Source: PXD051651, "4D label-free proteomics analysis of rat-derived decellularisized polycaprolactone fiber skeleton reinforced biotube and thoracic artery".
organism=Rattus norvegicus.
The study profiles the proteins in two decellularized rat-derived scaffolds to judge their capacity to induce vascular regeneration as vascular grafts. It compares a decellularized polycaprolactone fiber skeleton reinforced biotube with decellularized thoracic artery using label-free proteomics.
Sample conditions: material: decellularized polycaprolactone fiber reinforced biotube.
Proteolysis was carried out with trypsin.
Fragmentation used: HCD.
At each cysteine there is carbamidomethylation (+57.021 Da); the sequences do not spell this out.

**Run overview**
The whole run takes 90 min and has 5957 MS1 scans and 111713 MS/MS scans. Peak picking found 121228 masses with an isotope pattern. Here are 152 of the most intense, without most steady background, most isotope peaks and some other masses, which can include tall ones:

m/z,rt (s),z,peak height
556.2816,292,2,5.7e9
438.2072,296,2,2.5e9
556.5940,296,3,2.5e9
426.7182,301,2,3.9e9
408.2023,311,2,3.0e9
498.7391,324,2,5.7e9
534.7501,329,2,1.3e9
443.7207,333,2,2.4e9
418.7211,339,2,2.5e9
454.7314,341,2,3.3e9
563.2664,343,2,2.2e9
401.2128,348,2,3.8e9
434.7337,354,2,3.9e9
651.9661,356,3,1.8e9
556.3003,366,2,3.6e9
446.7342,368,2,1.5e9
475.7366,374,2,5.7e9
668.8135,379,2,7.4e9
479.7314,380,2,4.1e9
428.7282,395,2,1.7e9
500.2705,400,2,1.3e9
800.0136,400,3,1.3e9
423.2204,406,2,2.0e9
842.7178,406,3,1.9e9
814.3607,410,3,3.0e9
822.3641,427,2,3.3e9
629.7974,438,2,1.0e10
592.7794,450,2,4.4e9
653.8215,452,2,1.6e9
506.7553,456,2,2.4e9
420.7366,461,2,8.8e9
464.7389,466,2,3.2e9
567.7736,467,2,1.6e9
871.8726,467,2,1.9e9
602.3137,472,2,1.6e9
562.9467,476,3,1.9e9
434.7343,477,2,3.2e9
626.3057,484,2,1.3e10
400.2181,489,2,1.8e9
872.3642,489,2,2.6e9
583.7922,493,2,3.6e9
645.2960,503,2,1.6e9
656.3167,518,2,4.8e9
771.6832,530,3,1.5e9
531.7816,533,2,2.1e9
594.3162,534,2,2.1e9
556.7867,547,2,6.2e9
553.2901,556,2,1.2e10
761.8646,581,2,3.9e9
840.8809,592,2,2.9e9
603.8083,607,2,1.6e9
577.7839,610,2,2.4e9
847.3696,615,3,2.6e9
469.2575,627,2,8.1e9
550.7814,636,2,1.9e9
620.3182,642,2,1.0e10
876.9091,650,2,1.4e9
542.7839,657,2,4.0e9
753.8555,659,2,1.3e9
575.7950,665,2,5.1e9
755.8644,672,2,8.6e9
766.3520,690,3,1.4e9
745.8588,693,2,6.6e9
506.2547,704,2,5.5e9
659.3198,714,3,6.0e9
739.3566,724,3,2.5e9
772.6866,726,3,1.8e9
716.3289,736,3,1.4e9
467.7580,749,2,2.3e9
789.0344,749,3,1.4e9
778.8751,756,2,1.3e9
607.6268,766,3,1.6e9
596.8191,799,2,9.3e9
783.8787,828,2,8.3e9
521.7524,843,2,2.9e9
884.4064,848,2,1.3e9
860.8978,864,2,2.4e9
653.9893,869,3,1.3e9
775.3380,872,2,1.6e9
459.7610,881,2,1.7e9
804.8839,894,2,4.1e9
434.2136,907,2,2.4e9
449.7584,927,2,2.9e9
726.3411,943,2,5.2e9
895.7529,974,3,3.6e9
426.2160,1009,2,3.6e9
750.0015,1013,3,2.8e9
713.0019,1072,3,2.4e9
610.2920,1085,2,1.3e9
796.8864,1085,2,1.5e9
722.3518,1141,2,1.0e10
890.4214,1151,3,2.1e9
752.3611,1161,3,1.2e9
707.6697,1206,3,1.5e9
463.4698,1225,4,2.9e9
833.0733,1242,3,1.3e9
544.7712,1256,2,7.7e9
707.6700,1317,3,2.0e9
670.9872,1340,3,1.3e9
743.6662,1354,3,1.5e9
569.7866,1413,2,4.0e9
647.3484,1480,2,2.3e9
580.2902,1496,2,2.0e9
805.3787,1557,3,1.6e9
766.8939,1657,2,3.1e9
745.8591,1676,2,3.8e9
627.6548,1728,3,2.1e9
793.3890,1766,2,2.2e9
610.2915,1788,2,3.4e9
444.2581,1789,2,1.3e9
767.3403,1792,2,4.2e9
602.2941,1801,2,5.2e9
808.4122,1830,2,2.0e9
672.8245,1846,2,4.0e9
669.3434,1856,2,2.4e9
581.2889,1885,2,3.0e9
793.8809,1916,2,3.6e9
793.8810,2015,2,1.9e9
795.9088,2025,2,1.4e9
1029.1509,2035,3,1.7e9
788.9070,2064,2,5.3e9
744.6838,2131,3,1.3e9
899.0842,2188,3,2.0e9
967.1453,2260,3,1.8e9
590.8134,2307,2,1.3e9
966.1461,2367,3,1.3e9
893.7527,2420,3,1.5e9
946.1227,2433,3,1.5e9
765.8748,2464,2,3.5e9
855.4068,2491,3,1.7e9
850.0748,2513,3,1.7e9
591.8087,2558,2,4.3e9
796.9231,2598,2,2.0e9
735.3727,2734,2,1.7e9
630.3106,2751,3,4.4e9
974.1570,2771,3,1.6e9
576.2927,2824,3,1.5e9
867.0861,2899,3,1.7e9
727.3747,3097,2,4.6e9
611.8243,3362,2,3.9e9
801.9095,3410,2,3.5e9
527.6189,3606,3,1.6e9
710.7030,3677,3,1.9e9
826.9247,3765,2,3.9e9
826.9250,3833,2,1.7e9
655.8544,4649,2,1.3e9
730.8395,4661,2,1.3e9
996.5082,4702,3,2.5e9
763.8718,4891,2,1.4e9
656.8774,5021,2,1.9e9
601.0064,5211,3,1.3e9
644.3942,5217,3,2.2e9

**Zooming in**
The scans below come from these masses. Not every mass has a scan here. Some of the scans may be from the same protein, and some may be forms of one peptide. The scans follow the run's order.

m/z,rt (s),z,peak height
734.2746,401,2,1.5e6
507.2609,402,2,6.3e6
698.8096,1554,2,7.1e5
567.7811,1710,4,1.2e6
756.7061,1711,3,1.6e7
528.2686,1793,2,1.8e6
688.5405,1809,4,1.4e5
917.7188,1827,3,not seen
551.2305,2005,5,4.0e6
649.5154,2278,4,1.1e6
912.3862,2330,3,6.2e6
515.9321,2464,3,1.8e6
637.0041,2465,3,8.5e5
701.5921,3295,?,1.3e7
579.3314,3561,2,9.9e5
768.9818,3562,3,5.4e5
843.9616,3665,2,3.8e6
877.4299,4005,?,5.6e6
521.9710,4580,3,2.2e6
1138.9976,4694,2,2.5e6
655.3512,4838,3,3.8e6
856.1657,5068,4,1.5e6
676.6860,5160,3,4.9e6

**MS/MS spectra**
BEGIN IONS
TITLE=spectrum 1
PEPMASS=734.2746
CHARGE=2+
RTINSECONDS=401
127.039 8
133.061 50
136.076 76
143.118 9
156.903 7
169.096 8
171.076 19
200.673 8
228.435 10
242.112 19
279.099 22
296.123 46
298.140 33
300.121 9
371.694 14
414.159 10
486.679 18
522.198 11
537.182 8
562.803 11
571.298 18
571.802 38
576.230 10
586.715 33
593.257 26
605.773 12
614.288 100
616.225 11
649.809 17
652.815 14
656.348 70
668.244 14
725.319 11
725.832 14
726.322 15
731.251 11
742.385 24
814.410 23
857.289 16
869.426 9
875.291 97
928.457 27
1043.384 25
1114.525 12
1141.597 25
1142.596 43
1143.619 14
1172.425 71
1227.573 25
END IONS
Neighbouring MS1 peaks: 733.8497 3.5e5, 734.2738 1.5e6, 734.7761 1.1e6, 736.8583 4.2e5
Best candidate: GSHCSSSGDPAEYN
Confidence in the match: strong
Marked peaks: 133.06 y1 | 296.12 y2 | 593.26 y5 | 616.23 b6 | 875.29 b9 | 486.68 b10++ | 1043.38 b11 | 522.20 b11++ | 1172.43 b12 | 586.72 b12++ | 668.24 b13++ | 279.10 y2-NH3 | 576.23 y5-NH3 | 857.29 b9-H2O | 169.10 internal PA | 298.14 internal PAE | 136.08 Y immonium

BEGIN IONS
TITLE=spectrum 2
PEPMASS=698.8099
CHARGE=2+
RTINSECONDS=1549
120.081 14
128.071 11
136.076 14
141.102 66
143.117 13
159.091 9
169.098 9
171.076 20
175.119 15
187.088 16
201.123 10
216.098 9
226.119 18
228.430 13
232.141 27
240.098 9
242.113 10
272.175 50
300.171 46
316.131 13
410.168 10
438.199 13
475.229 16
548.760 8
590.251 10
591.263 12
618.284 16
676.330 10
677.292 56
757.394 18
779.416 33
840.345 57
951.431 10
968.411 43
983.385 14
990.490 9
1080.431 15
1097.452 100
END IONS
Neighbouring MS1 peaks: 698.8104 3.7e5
Best candidate: LWEQYSDQDGR
Confidence in the match: very strong
Marked peaks: 175.12 y1 | 232.14 y2 | 475.23 y4 | 590.25 y5 | 677.29 y6 | 840.35 y7 | 968.41 y8 | 1097.45 y9 | 300.17 b2 | 1080.43 y9-NH3 | 272.18 a2 | 316.13 internal WE | 136.08 Y immonium | 159.09 W immonium

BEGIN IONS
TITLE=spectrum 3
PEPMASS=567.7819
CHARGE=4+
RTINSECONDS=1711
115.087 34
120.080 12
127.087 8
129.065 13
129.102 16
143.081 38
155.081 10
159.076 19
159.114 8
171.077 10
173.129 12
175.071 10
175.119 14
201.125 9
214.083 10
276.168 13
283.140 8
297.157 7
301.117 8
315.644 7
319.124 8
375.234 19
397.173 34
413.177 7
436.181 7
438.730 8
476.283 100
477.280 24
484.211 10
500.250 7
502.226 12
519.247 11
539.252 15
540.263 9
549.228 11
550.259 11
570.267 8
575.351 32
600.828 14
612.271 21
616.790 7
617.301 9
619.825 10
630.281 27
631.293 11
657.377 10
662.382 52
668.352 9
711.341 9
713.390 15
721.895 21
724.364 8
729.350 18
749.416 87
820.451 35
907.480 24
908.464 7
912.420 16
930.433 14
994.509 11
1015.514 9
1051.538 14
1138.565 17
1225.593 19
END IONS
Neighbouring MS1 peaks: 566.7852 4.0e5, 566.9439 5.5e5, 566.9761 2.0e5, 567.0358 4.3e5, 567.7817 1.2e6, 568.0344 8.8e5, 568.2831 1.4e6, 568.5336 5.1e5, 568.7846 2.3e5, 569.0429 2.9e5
Best candidate: AASGSGAQVGGSISSGSSASSVTVTR
Confidence in the match: very strong
Marked peaks: 175.12 y1 | 276.17 y2 | 375.23 y3 | 476.28 y4 | 575.35 y5 | 662.38 y6 | 749.42 y7 | 820.45 y8 | 907.48 y9 | 994.51 y10 | 1051.54 y11 | 1138.57 y12 | 1225.59 y13 | 143.08 b2 | 502.23 b7 | 630.28 b8 | 729.35 b9 | 930.43 b12 | 413.18 b6-H2O | 484.21 b7-H2O | 612.27 b8-H2O | 711.34 b9-H2O | 912.42 b12-H2O | 115.09 a2 | 129.07 internal GA | 159.08 internal AS | 173.13 internal SI-CO | 175.07 internal SS | 201.13 internal SI | 319.12 internal SSGS

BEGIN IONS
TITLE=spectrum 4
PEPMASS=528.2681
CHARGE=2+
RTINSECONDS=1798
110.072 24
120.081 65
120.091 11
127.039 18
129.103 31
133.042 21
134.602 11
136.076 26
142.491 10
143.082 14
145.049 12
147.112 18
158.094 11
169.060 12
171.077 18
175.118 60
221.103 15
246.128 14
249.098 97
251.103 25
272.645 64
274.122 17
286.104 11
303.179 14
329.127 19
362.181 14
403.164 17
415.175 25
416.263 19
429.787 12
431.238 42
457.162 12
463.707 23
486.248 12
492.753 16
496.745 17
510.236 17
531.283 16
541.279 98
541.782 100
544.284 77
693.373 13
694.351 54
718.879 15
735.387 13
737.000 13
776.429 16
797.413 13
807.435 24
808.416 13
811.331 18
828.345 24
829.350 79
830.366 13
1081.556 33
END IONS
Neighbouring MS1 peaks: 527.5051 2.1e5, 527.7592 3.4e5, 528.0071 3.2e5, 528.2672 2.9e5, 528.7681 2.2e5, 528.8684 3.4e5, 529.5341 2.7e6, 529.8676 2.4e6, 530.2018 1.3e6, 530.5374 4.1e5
Best candidate: (pyro)-QHIYDGALR
Confidence in the match: very strong
Marked peaks: 175.12 y1 | 416.26 y4 | 531.28 y5 | 694.35 y6 | 807.44 y7 | 249.10 b2 | 362.18 b3 | 158.09 y1-NH3 | 221.10 a2 | 110.07 H immonium | 136.08 Y immonium

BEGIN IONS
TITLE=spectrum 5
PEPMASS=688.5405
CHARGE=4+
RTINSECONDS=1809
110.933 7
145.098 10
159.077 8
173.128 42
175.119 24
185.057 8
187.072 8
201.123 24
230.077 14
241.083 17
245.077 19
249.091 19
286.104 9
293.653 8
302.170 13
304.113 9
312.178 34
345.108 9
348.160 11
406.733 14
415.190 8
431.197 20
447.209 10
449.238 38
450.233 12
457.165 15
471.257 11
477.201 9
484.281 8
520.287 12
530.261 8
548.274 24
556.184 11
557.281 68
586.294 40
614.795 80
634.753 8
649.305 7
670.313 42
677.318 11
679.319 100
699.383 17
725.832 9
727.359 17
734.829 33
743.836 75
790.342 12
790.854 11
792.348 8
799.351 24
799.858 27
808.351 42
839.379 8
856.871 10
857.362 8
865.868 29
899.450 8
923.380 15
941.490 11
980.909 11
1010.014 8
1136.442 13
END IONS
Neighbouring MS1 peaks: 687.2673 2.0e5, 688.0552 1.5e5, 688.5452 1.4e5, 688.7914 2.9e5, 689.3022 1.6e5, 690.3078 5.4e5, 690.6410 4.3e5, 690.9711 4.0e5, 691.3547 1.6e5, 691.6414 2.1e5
Best candidate: SLTM(ox)VEDNDDEEEDGDELLHHHR
Confidence in the match: very strong
Marked peaks: 175.12 y1 | 312.18 y2 | 449.24 y3 | 586.29 y4 | 293.65 y4++ | 699.38 y5 | 406.73 y6++ | 941.49 y7 | 471.26 y7++ | 557.28 y9++ | 614.80 y10++ | 679.32 y11++ | 743.84 y12++ | 808.35 y13++ | 865.87 y14++ | 923.38 y15++ | 201.12 b2 | 302.17 b3 | 548.27 b5 | 677.32 b6 | 792.35 b7 | 1136.44 b10 | 670.31 y11-H2O++ | 734.83 y12-H2O++ | 799.35 y13-H2O++ | 799.86 y13-NH3++ | 856.87 y14-H2O++ | 857.36 y14-NH3++ | 431.20 b4-H2O | 530.26 b5-H2O | 173.13 a2 | 230.08 internal DN | 245.08 internal ED | 249.09 internal TM(ox) | 348.16 internal TM(ox)V | 477.20 internal TM(ox)VE

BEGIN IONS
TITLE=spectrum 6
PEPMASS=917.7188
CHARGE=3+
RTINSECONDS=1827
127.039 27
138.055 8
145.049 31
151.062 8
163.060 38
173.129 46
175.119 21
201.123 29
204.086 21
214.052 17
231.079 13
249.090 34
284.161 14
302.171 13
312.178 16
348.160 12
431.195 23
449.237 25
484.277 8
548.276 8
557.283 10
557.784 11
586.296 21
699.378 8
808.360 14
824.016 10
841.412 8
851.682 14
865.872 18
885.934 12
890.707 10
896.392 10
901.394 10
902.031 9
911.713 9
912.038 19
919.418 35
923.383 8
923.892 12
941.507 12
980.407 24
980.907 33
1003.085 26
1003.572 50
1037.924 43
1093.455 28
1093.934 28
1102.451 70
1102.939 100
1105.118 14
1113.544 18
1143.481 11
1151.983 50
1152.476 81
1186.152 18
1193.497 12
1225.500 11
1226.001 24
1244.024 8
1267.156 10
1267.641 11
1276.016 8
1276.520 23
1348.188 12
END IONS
Same neutral mass as scan 5, at another charge and at about the same time. Recurring here: that scan's y3, y4, y5, y7, y9++, y13++, y14++ and y15++.
Best candidate: SLTM(ox)VEDNDDEEEDGDELLHHHR
Confidence in the match: very strong
Marked peaks: 175.12 y1 | 312.18 y2 | 449.24 y3 | 586.30 y4 | 699.38 y5 | 941.51 y7 | 1113.54 y9 | 557.28 y9++ | 808.36 y13++ | 865.87 y14++ | 923.38 y15++ | 980.41 y16++ | 1037.92 y17++ | 1102.45 y18++ | 1225.50 y20++ | 1276.02 y21++ | 201.12 b2 | 302.17 b3 | 548.28 b5 | 1093.93 y18-NH3++ | 1193.50 y20-CH4SO++ | 1244.02 y21-CH4SO++ | 284.16 b3-H2O | 431.20 b4-H2O | 484.28 b5-CH4SO | 173.13 a2 | 896.39 parent-CH4SO+++ | 911.71 parent-H2O+++ | 912.04 parent-NH3+++ | 231.08 internal TM(ox)-H2O | 249.09 internal TM(ox) | 348.16 internal TM(ox)V | 557.78 y9++ iso1 | 923.89 y15++ iso1 | 980.91 y16++ iso1 | 1226.00 y20++ iso1 | 1276.52 y21++ iso1

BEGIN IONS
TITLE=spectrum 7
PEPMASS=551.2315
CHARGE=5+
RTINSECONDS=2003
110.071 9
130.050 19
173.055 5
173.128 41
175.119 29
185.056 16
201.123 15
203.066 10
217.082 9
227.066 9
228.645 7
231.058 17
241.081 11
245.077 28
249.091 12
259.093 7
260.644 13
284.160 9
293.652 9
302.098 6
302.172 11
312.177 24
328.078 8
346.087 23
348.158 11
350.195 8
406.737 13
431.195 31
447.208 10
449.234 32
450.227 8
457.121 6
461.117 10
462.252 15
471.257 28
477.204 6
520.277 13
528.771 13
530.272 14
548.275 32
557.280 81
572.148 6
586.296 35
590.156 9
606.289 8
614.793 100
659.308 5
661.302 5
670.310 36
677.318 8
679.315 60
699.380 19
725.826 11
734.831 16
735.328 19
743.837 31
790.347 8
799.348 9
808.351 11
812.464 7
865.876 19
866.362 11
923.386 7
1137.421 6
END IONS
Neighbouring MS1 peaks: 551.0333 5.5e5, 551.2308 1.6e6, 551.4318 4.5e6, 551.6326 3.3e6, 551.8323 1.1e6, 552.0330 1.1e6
Compared with scan 6, this peptide measures about 0.99 Da heavier. Shared peaks include scan 6's y2, y3, y4, y5, y9++, y13++, y14++ and y15++.
Best candidate: SLTM(ox)VEDN(deam)DDEEEDGDELLHHHR
Confidence in the match: moderate
Alternative assignments: SLTM(ox)VEDNDDEEEDGDELLHHHR selected as M+1, very weak
Marked peaks for the leading candidate: 175.12 y1 | 312.18 y2 | 449.23 y3 | 586.30 y4 | 293.65 y4++ | 699.38 y5 | 350.20 y5++ | 812.46 y6 | 406.74 y6++ | 471.26 y7++ | 528.77 y8++ | 557.28 y9++ | 614.79 y10++ | 679.32 y11++ | 743.84 y12++ | 808.35 y13++ | 865.88 y14++ | 923.39 y15++ | 201.12 b2 | 302.17 b3 | 548.28 b5 | 677.32 b6 | 1137.42 b10 | 462.25 y7-H2O++ | 670.31 y11-H2O++ | 734.83 y12-H2O++ | 735.33 y12-NH3++ | 799.35 y13-H2O++ | 284.16 b3-H2O | 431.20 b4-H2O | 659.31 b6-H2O | 173.13 a2 | 520.28 a5 | 173.06 internal DG | 217.08 internal ED-CO | 227.07 internal ED-H2O | 241.08 internal EE-H2O | 245.08 internal ED | 249.09 internal TM(ox) | 259.09 internal EE | 302.10 internal EDG | 346.09 internal DN(deam)D | 348.16 internal TM(ox)V | 461.12 internal DN(deam)DD | 477.20 internal TM(ox)VE | 110.07 H immonium

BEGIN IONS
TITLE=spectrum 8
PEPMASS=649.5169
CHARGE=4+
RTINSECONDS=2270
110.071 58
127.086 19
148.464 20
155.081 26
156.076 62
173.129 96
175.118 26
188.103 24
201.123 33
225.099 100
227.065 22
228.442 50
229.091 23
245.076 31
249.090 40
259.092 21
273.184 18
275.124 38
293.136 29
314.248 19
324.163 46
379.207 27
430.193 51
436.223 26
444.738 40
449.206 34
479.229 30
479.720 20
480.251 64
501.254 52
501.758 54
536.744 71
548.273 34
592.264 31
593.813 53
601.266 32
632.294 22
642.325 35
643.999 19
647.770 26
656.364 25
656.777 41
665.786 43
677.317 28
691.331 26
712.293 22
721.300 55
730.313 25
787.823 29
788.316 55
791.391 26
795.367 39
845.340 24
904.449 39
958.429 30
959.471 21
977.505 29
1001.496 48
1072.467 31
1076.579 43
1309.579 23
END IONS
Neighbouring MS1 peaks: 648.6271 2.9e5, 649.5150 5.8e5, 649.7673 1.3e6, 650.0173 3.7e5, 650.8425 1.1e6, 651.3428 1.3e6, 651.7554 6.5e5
Compared with scan 5, the neutral mass is about 156.09 Da lighter. The peaks in common include that scan's b2, b5 and b6. Shifted by that mass, divided by the ion's charge: scan 5's y3 to 293.14 (y2 here), y4 to 430.19 (y3 here), y9++ to 479.23 (y8++ here), y10++ to 536.74 (y9++ here), y11++ to 601.27 (y10++ here).
Best candidate: SLTM(ox)VEDNDDEEEDGDELLHHH
Confidence in the match: very strong
Marked peaks: 156.08 y1 | 293.14 y2 | 430.19 y3 | 656.36 y5 | 479.23 y8++ | 1072.47 y9 | 536.74 y9++ | 601.27 y10++ | 665.79 y11++ | 730.31 y12++ | 787.82 y13++ | 845.34 y14++ | 201.12 b2 | 449.21 b4 | 548.27 b5 | 677.32 b6 | 275.12 y2-H2O | 592.26 y10-H2O++ | 656.78 y11-H2O++ | 721.30 y12-H2O++ | 173.13 a2 | 110.07 H immonium

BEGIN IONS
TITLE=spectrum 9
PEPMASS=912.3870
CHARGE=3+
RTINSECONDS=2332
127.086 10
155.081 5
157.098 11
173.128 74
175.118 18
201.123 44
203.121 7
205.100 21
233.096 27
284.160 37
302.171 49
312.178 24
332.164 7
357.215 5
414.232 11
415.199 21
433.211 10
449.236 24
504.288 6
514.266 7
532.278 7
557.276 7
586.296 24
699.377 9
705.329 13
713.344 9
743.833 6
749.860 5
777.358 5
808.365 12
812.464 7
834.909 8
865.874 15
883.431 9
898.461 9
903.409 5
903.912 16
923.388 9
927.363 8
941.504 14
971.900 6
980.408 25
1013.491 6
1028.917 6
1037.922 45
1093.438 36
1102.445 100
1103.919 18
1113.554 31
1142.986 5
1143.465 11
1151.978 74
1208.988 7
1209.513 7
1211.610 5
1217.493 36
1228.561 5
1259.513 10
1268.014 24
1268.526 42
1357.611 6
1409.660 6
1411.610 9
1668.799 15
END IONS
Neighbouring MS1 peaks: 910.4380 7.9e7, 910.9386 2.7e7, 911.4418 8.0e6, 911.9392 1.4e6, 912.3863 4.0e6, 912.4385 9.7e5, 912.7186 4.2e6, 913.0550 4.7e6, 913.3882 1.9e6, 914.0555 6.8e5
Compared with scan 5, the neutral mass is about 15.99 Da lighter. The peaks in common include that scan's y4, y5, y7, y9++, y12++, y13++, y14++ and y15++. Moved by the same mass: that scan's b5 to 532.28.
Best candidate: SLTMVEDNDDEEEDGDELLHHHR
Confidence in the match: very strong
Marked peaks: 175.12 y1 | 312.18 y2 | 449.24 y3 | 586.30 y4 | 699.38 y5 | 812.46 y6 | 941.50 y7 | 1113.55 y9 | 557.28 y9++ | 1228.56 y10 | 1357.61 y11 | 743.83 y12++ | 808.37 y13++ | 865.87 y14++ | 923.39 y15++ | 980.41 y16++ | 1037.92 y17++ | 1102.45 y18++ | 1151.98 y19++ | 1217.49 y20++ | 1268.01 y21++ | 201.12 b2 | 302.17 b3 | 433.21 b4 | 532.28 b5 | 971.90 y16-NH3++ | 1028.92 y17-H2O++ | 1093.44 y18-H2O++ | 1142.99 y19-H2O++ | 1143.47 y19-NH3++ | 1208.99 y20-NH3++ | 1259.51 y21-NH3++ | 284.16 b3-H2O | 415.20 b4-H2O | 514.27 b5-H2O | 173.13 a2 | 504.29 a5 | 205.10 internal TM-CO | 233.10 internal TM | 332.16 internal TMV | 1268.53 y21++ iso1

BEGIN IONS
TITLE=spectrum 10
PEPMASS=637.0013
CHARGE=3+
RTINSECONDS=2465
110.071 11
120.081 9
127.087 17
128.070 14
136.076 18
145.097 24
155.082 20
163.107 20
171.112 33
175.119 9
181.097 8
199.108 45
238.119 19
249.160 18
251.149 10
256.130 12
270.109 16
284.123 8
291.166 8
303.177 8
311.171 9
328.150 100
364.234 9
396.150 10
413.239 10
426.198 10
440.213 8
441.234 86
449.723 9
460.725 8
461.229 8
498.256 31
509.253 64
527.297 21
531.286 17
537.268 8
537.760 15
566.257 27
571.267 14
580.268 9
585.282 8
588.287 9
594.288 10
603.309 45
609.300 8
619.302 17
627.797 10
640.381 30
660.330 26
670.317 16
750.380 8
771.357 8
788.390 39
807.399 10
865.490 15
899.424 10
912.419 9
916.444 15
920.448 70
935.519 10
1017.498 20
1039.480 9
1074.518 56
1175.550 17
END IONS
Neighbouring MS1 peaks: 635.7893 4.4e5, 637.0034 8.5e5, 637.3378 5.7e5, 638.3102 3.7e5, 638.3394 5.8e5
Best candidate: LYLHIPQQQQEEVQR
Confidence in the match: very strong
Marked peaks: 175.12 y1 | 303.18 y2 | 531.29 y4 | 660.33 y5 | 788.39 y6 | 916.44 y7 | 527.30 b4 | 640.38 b5 | 865.49 b7 | 771.36 y6-NH3 | 899.42 y7-NH3 | 449.72 y7-H2O++ | 249.16 a2 | 110.07 H immonium | 136.08 Y immonium

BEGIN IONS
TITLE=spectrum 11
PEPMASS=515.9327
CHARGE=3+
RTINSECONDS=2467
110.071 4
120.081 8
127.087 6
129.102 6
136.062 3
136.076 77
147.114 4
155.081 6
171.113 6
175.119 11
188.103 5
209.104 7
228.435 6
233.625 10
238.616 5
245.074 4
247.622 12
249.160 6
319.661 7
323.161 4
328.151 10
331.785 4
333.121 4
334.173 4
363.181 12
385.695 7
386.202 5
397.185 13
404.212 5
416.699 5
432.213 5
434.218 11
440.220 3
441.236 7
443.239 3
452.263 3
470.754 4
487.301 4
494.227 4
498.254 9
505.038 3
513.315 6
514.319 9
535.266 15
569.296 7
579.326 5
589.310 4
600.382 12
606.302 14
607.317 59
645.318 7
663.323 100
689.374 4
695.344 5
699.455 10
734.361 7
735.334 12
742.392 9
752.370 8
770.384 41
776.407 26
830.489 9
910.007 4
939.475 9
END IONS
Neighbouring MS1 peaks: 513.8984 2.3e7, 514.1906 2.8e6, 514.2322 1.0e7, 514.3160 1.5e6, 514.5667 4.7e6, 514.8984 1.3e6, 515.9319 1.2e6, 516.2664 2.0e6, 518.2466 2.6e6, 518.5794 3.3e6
Best candidate: HASTPLYLGATAGMR
Confidence in the match: very strong
Marked peaks: 175.12 y1 | 363.18 y3 | 434.22 y4 | 535.27 y5 | 606.30 y6 | 663.32 y7 | 776.41 y8 | 939.48 y9 | 209.10 b2 | 397.19 b4 | 247.62 b5++ | 607.32 b6 | 770.38 b7 | 385.70 b7++ | 470.75 b9++ | 645.32 y7-H2O | 323.16 y7-H2O++ | 238.62 b5-H2O++ | 589.31 b6-H2O | 752.37 b7-H2O | 579.33 a6 | 742.39 a7 | 171.11 internal LG | 110.07 H immonium | 136.08 Y immonium

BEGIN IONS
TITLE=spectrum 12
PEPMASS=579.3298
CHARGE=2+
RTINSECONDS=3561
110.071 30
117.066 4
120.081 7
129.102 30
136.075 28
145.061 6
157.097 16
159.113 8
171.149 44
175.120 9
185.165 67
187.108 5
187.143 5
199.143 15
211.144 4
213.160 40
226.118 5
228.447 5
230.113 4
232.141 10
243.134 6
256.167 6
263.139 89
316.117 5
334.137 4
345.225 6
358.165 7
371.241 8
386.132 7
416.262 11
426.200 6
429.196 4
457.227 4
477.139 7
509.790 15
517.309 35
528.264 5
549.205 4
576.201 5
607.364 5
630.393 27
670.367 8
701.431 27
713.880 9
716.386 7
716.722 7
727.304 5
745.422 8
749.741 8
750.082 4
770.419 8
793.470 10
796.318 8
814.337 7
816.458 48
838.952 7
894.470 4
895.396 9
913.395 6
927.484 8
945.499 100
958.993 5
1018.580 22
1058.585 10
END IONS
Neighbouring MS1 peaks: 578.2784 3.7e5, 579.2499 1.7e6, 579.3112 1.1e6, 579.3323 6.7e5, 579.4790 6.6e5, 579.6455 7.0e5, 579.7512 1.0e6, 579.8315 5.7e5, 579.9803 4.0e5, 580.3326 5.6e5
Best candidate: VLEDALTAIGR
Confidence in the match: very strong
Marked peaks: 175.12 y1 | 232.14 y2 | 345.23 y3 | 416.26 y4 | 517.31 y5 | 630.39 y6 | 701.43 y7 | 816.46 y8 | 945.50 y9 | 1058.59 y10 | 213.16 b2 | 457.23 b4 | 528.26 b5 | 927.48 y9-H2O | 185.17 a2 | 243.13 internal LE | 316.12 internal EDA | 429.20 internal LEDA

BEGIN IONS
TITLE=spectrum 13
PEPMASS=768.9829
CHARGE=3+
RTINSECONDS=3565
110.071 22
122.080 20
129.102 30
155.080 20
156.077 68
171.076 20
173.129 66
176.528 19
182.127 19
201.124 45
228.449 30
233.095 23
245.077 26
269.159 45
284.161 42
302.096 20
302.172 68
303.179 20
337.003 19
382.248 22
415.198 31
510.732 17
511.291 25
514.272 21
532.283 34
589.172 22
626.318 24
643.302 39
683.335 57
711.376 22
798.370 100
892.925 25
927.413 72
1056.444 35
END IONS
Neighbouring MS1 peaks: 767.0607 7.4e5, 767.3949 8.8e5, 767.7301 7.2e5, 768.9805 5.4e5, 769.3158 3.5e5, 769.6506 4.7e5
Against scan 9, the neutral mass is about 430.21 Da lighter. Shared peaks include scan 9's b2, b3 and b5. Moved by the same mass: that scan's y5 to 269.16 (y2 here), y6 to 382.25 (y3 here), y7 to 511.29 (y4 here), y9 to 683.34 (y6 here), y11 to 927.41 (y8 here).
Best candidate: SLTMVEDNDDEEEDGDELLH
Confidence in the match: very strong
Marked peaks: 156.08 y1 | 269.16 y2 | 382.25 y3 | 511.29 y4 | 626.32 y5 | 683.34 y6 | 798.37 y7 | 927.41 y8 | 1056.44 y9 | 201.12 b2 | 302.17 b3 | 532.28 b5 | 284.16 b3-H2O | 415.20 b4-H2O | 514.27 b5-H2O | 173.13 a2 | 233.10 internal TM | 245.08 internal ED | 110.07 H immonium

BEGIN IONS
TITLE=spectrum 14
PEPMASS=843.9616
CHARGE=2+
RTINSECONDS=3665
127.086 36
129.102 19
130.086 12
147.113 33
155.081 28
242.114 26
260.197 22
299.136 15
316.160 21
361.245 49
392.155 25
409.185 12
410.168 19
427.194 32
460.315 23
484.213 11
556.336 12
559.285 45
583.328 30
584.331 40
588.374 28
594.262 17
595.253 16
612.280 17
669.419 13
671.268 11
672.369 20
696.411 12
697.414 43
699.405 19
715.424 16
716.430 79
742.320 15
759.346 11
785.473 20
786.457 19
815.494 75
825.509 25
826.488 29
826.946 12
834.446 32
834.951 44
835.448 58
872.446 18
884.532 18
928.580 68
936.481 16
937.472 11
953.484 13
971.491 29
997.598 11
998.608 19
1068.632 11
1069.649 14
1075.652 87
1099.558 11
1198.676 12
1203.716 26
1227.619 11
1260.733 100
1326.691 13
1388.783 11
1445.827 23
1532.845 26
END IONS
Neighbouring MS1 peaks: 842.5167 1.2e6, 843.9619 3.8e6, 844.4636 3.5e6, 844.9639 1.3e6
Best candidate: GPSGQGQFLVQQVTLK
Confidence in the match: very strong
Marked peaks: 147.11 y1 | 260.20 y2 | 361.25 y3 | 460.32 y4 | 588.37 y5 | 716.43 y6 | 815.49 y7 | 928.58 y8 | 1075.65 y9 | 1203.72 y10 | 1260.73 y11 | 1388.78 y12 | 1445.83 y13 | 1532.85 y14 | 155.08 b2 | 242.11 b3 | 299.14 b4 | 427.19 b5 | 484.21 b6 | 612.28 b7 | 759.35 b8 | 971.49 b10 | 1099.56 b11 | 1227.62 b12 | 1326.69 b13 | 129.10 y1-H2O | 130.09 y1-NH3 | 699.41 y6-NH3 | 409.19 b5-H2O | 410.17 b5-NH3 | 594.26 b7-H2O | 595.25 b7-NH3 | 742.32 b8-NH3 | 953.48 b10-H2O | 127.09 a2 | 834.95 parent-H2O++ | 835.45 parent-NH3++

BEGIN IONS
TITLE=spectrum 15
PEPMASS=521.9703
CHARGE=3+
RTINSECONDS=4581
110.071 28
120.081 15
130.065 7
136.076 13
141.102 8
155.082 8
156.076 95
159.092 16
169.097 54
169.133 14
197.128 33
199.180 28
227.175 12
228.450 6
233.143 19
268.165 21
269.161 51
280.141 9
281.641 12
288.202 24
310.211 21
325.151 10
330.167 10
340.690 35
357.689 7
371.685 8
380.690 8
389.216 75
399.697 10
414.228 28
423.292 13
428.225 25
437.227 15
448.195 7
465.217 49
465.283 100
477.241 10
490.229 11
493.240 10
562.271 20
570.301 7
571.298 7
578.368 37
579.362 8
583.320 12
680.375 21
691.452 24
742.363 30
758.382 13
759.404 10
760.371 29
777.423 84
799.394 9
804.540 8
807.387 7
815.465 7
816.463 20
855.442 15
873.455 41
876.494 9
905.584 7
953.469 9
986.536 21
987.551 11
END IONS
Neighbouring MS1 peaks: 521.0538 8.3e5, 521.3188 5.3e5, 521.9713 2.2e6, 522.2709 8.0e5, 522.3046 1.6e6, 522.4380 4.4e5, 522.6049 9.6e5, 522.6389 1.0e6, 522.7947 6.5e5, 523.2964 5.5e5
Best candidate: AAHANPPTLLLPVIH
Confidence in the match: very strong
Marked peaks: 156.08 y1 | 269.16 y2 | 465.28 y4 | 233.14 y4++ | 578.37 y5 | 691.45 y6 | 804.54 y7 | 905.58 y8 | 280.14 b3 | 465.22 b5 | 562.27 b6 | 281.64 b6++ | 330.17 b7++ | 760.37 b8 | 380.69 b8++ | 873.46 b9 | 437.23 b9++ | 986.54 b10 | 448.20 b5-NH3 | 742.36 b8-H2O | 371.69 b8-H2O++ | 855.44 b9-H2O | 428.23 b9-H2O++ | 169.13 internal PV-CO | 197.13 internal PV | 199.18 internal LL-CO | 227.18 internal LL | 310.21 internal LPV | 110.07 H immonium

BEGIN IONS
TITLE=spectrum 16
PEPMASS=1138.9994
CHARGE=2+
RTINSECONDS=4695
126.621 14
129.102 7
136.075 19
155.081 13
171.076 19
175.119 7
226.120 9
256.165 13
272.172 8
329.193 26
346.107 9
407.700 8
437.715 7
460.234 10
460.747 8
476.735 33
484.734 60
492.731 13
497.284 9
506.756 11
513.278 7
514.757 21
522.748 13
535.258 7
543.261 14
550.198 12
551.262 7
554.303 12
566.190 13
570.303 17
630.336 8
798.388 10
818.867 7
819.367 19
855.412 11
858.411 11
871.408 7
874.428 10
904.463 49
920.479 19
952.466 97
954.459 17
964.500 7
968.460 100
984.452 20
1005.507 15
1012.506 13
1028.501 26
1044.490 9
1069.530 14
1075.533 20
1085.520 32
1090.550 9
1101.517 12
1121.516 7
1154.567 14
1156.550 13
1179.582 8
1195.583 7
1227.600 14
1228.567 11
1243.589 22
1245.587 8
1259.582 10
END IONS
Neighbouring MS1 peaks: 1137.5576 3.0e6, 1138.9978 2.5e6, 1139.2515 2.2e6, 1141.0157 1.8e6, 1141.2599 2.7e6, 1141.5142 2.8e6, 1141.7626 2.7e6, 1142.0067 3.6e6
Best candidate: no reliable match

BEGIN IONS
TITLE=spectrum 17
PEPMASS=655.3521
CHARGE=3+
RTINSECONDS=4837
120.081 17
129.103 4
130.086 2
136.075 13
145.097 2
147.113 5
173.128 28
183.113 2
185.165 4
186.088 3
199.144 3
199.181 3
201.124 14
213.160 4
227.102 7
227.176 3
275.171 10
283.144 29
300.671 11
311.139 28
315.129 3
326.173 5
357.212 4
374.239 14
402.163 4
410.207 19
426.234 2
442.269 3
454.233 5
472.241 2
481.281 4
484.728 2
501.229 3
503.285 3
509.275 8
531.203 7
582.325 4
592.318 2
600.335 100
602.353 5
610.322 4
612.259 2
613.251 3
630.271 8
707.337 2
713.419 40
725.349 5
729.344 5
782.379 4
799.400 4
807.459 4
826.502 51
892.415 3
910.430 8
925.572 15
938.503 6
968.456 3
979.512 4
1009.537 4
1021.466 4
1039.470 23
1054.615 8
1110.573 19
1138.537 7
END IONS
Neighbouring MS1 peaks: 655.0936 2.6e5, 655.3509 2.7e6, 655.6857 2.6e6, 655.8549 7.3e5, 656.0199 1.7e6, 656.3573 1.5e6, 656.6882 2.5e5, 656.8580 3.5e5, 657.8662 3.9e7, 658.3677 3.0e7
Best candidate: FYVVTDGQEVLLPEVGAK
Confidence in the match: very strong
Marked peaks: 147.11 y1 | 275.17 y3 | 374.24 y4 | 503.29 y5 | 600.34 y6 | 300.67 y6++ | 713.42 y7 | 357.21 y7++ | 826.50 y8 | 925.57 y9 | 1054.62 y10 | 311.14 b2 | 410.21 b3 | 509.28 b4 | 610.32 b5 | 725.35 b6 | 910.43 b8 | 1039.47 b9 | 1138.54 b10 | 129.10 y1-H2O | 130.09 y1-NH3 | 201.12 y2-NH3 | 582.33 y6-H2O | 592.32 b5-H2O | 707.34 b6-H2O | 892.42 b8-H2O | 1021.47 b9-H2O | 283.14 a2 | 481.28 a4 | 185.17 internal VL-CO | 186.09 internal GQ | 199.14 internal VV | 199.18 internal LL-CO | 213.16 internal VL | 227.10 internal PE | 227.18 internal LL | 315.13 internal GQE | 326.17 internal PEV | 402.16 internal TDGQ | 120.08 F immonium | 136.08 Y immonium

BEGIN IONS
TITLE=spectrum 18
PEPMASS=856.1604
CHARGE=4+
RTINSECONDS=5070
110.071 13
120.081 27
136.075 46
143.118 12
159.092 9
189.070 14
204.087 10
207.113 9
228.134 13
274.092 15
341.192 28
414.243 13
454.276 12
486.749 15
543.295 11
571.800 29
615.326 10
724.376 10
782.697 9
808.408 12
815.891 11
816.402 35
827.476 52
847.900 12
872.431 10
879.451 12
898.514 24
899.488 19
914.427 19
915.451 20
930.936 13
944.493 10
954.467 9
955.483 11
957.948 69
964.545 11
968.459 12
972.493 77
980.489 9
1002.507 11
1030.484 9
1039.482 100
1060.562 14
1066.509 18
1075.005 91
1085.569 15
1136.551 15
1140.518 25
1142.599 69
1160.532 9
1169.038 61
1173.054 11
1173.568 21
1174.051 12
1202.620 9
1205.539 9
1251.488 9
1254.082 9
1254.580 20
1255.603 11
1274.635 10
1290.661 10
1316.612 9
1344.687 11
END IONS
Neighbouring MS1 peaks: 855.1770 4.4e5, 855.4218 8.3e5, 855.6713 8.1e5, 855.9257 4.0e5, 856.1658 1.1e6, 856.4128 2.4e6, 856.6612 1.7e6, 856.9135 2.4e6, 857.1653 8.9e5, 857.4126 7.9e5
Best candidate: WPLAFGSGVGLGMAYSNCQHDFQAPYLLHGK
Confidence in the match: moderate
Alternative assignments: PWLAFGSGVGLGMAYSNCQHDFQAPYLLHGK, very weak
Marked peaks for the leading candidate: 341.19 y3 | 454.28 y4 | 827.48 y7 | 414.24 y7++ | 898.51 y8 | 914.43 y15++ | 957.95 y16++ | 1039.48 y17++ | 1075.01 y18++ | 1140.52 y19++ | 1169.04 y20++ | 1254.08 y22++ | 615.33 b5 | 816.40 b8 | 972.49 b10 | 1085.57 b11 | 1142.60 b12 | 1344.69 b14 | 1030.48 y17-H2O++ | 944.49 a10 | 189.07 internal GM | 228.13 internal GLG | 110.07 H immonium | 120.08 F immonium | 136.08 Y immonium | 159.09 W immonium | 1254.58 y22++ iso1

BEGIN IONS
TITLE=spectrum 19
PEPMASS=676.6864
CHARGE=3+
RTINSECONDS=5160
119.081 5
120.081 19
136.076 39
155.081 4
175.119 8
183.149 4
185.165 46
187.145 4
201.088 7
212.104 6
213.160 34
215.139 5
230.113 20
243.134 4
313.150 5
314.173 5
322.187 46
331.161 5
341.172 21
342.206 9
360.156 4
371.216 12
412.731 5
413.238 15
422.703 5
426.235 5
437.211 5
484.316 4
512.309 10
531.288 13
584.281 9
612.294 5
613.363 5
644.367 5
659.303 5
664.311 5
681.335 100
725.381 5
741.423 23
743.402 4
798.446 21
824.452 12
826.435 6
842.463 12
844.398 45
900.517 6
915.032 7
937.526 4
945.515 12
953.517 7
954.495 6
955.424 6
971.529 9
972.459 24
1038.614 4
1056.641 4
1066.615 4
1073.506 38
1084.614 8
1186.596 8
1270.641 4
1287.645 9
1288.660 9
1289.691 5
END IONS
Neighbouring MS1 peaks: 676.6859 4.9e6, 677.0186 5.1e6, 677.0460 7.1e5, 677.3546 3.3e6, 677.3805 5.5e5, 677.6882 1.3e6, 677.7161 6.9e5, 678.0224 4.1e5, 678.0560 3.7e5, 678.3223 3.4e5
Best candidate: VLEAVTQTLTQYPFDFR
Confidence in the match: very strong
Marked peaks: 175.12 y1 | 322.19 y2 | 437.21 y3 | 584.28 y4 | 681.34 y5 | 341.17 y5++ | 844.40 y6 | 422.70 y6++ | 972.46 y7 | 1073.51 y8 | 1186.60 y9 | 1287.65 y10 | 213.16 b2 | 342.21 b3 | 413.24 b4 | 512.31 b5 | 613.36 b6 | 741.42 b7 | 842.46 b8 | 664.31 y5-NH3 | 955.42 y7-NH3 | 824.45 b8-H2O | 937.53 b9-H2O | 185.17 a2 | 484.32 a5 | 187.15 internal TL-CO | 201.09 internal EA | 212.10 internal TQ-H2O | 215.14 internal TL | 230.11 internal TQ | 243.13 internal LE | 313.15 internal TQT-H2O | 314.17 internal LEA | 331.16 internal TQT | 360.16 internal PFD | 120.08 F immonium | 136.08 Y immonium

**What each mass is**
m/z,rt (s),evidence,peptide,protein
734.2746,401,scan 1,GSHCSSSGDPAEYN,Lmna
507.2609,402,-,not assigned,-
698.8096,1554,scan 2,LWEQYSDQDGR,Mogs
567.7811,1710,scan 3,AASGSGAQVGGSISSGSSASSVTVTR,Lmna
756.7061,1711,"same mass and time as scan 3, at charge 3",AASGSGAQVGGSISSGSSASSVTVTR,Lmna
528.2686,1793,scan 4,(pyro)-QHIYDGALR,Mogs
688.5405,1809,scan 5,SLTM(ox)VEDNDDEEEDGDELLHHHR,Lmna
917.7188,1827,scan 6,SLTM(ox)VEDNDDEEEDGDELLHHHR,Lmna
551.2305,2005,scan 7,SLTM(ox)VEDN(deam)DDEEEDGDELLHHHR (uncertain),Lmna
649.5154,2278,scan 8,SLTM(ox)VEDNDDEEEDGDELLHHH,Lmna
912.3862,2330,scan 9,SLTMVEDNDDEEEDGDELLHHHR,Lmna
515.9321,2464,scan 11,HASTPLYLGATAGMR,Entpd2
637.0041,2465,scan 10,LYLHIPQQQQEEVQR,Nradd
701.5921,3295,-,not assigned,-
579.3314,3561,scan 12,VLEDALTAIGR,Nradd
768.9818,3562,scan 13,SLTMVEDNDDEEEDGDELLH,Lmna
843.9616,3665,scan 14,GPSGQGQFLVQQVTLK,Mogs
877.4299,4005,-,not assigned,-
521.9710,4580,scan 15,AAHANPPTLLLPVIH,Mogs
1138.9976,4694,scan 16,not assigned,-
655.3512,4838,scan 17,FYVVTDGQEVLLPEVGAK,Mogs
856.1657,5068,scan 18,WPLAFGSGVGLGMAYSNCQHDFQAPYLLHGK (uncertain),"Micos10, if the peptide is right"
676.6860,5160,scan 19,VLEAVTQTLTQYPFDFR,Entpd2

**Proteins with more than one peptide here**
- Scans 1, 3, 5, 6, 7, 8, 9 and 13: 5 peptides of Prelamin-A/C (Lmna, P48679). These scans cover residues 546-582 and 600-625 of its 665 residues.
- Scans 2, 4, 14, 15 and 17: 5 peptides of Mannosyl-oligosaccharide glucosidase (Mogs, O88941). These scans cover residues 158-166, 206-223, 309-324, 504-518 and 802-812 of its 834 residues.
- Scans 10 and 12: 2 peptides of Death domain-containing membrane protein NRADD (Nradd, Q8K5A9). These scans cover residues 133-147 and 201-211 of its 228 residues.
- Scans 11 and 19: 2 peptides of Ectonucleoside triphosphate diphosphohydrolase 2 (Entpd2, O35795). These scans cover residues 112-126 and 139-155 of its 495 residues.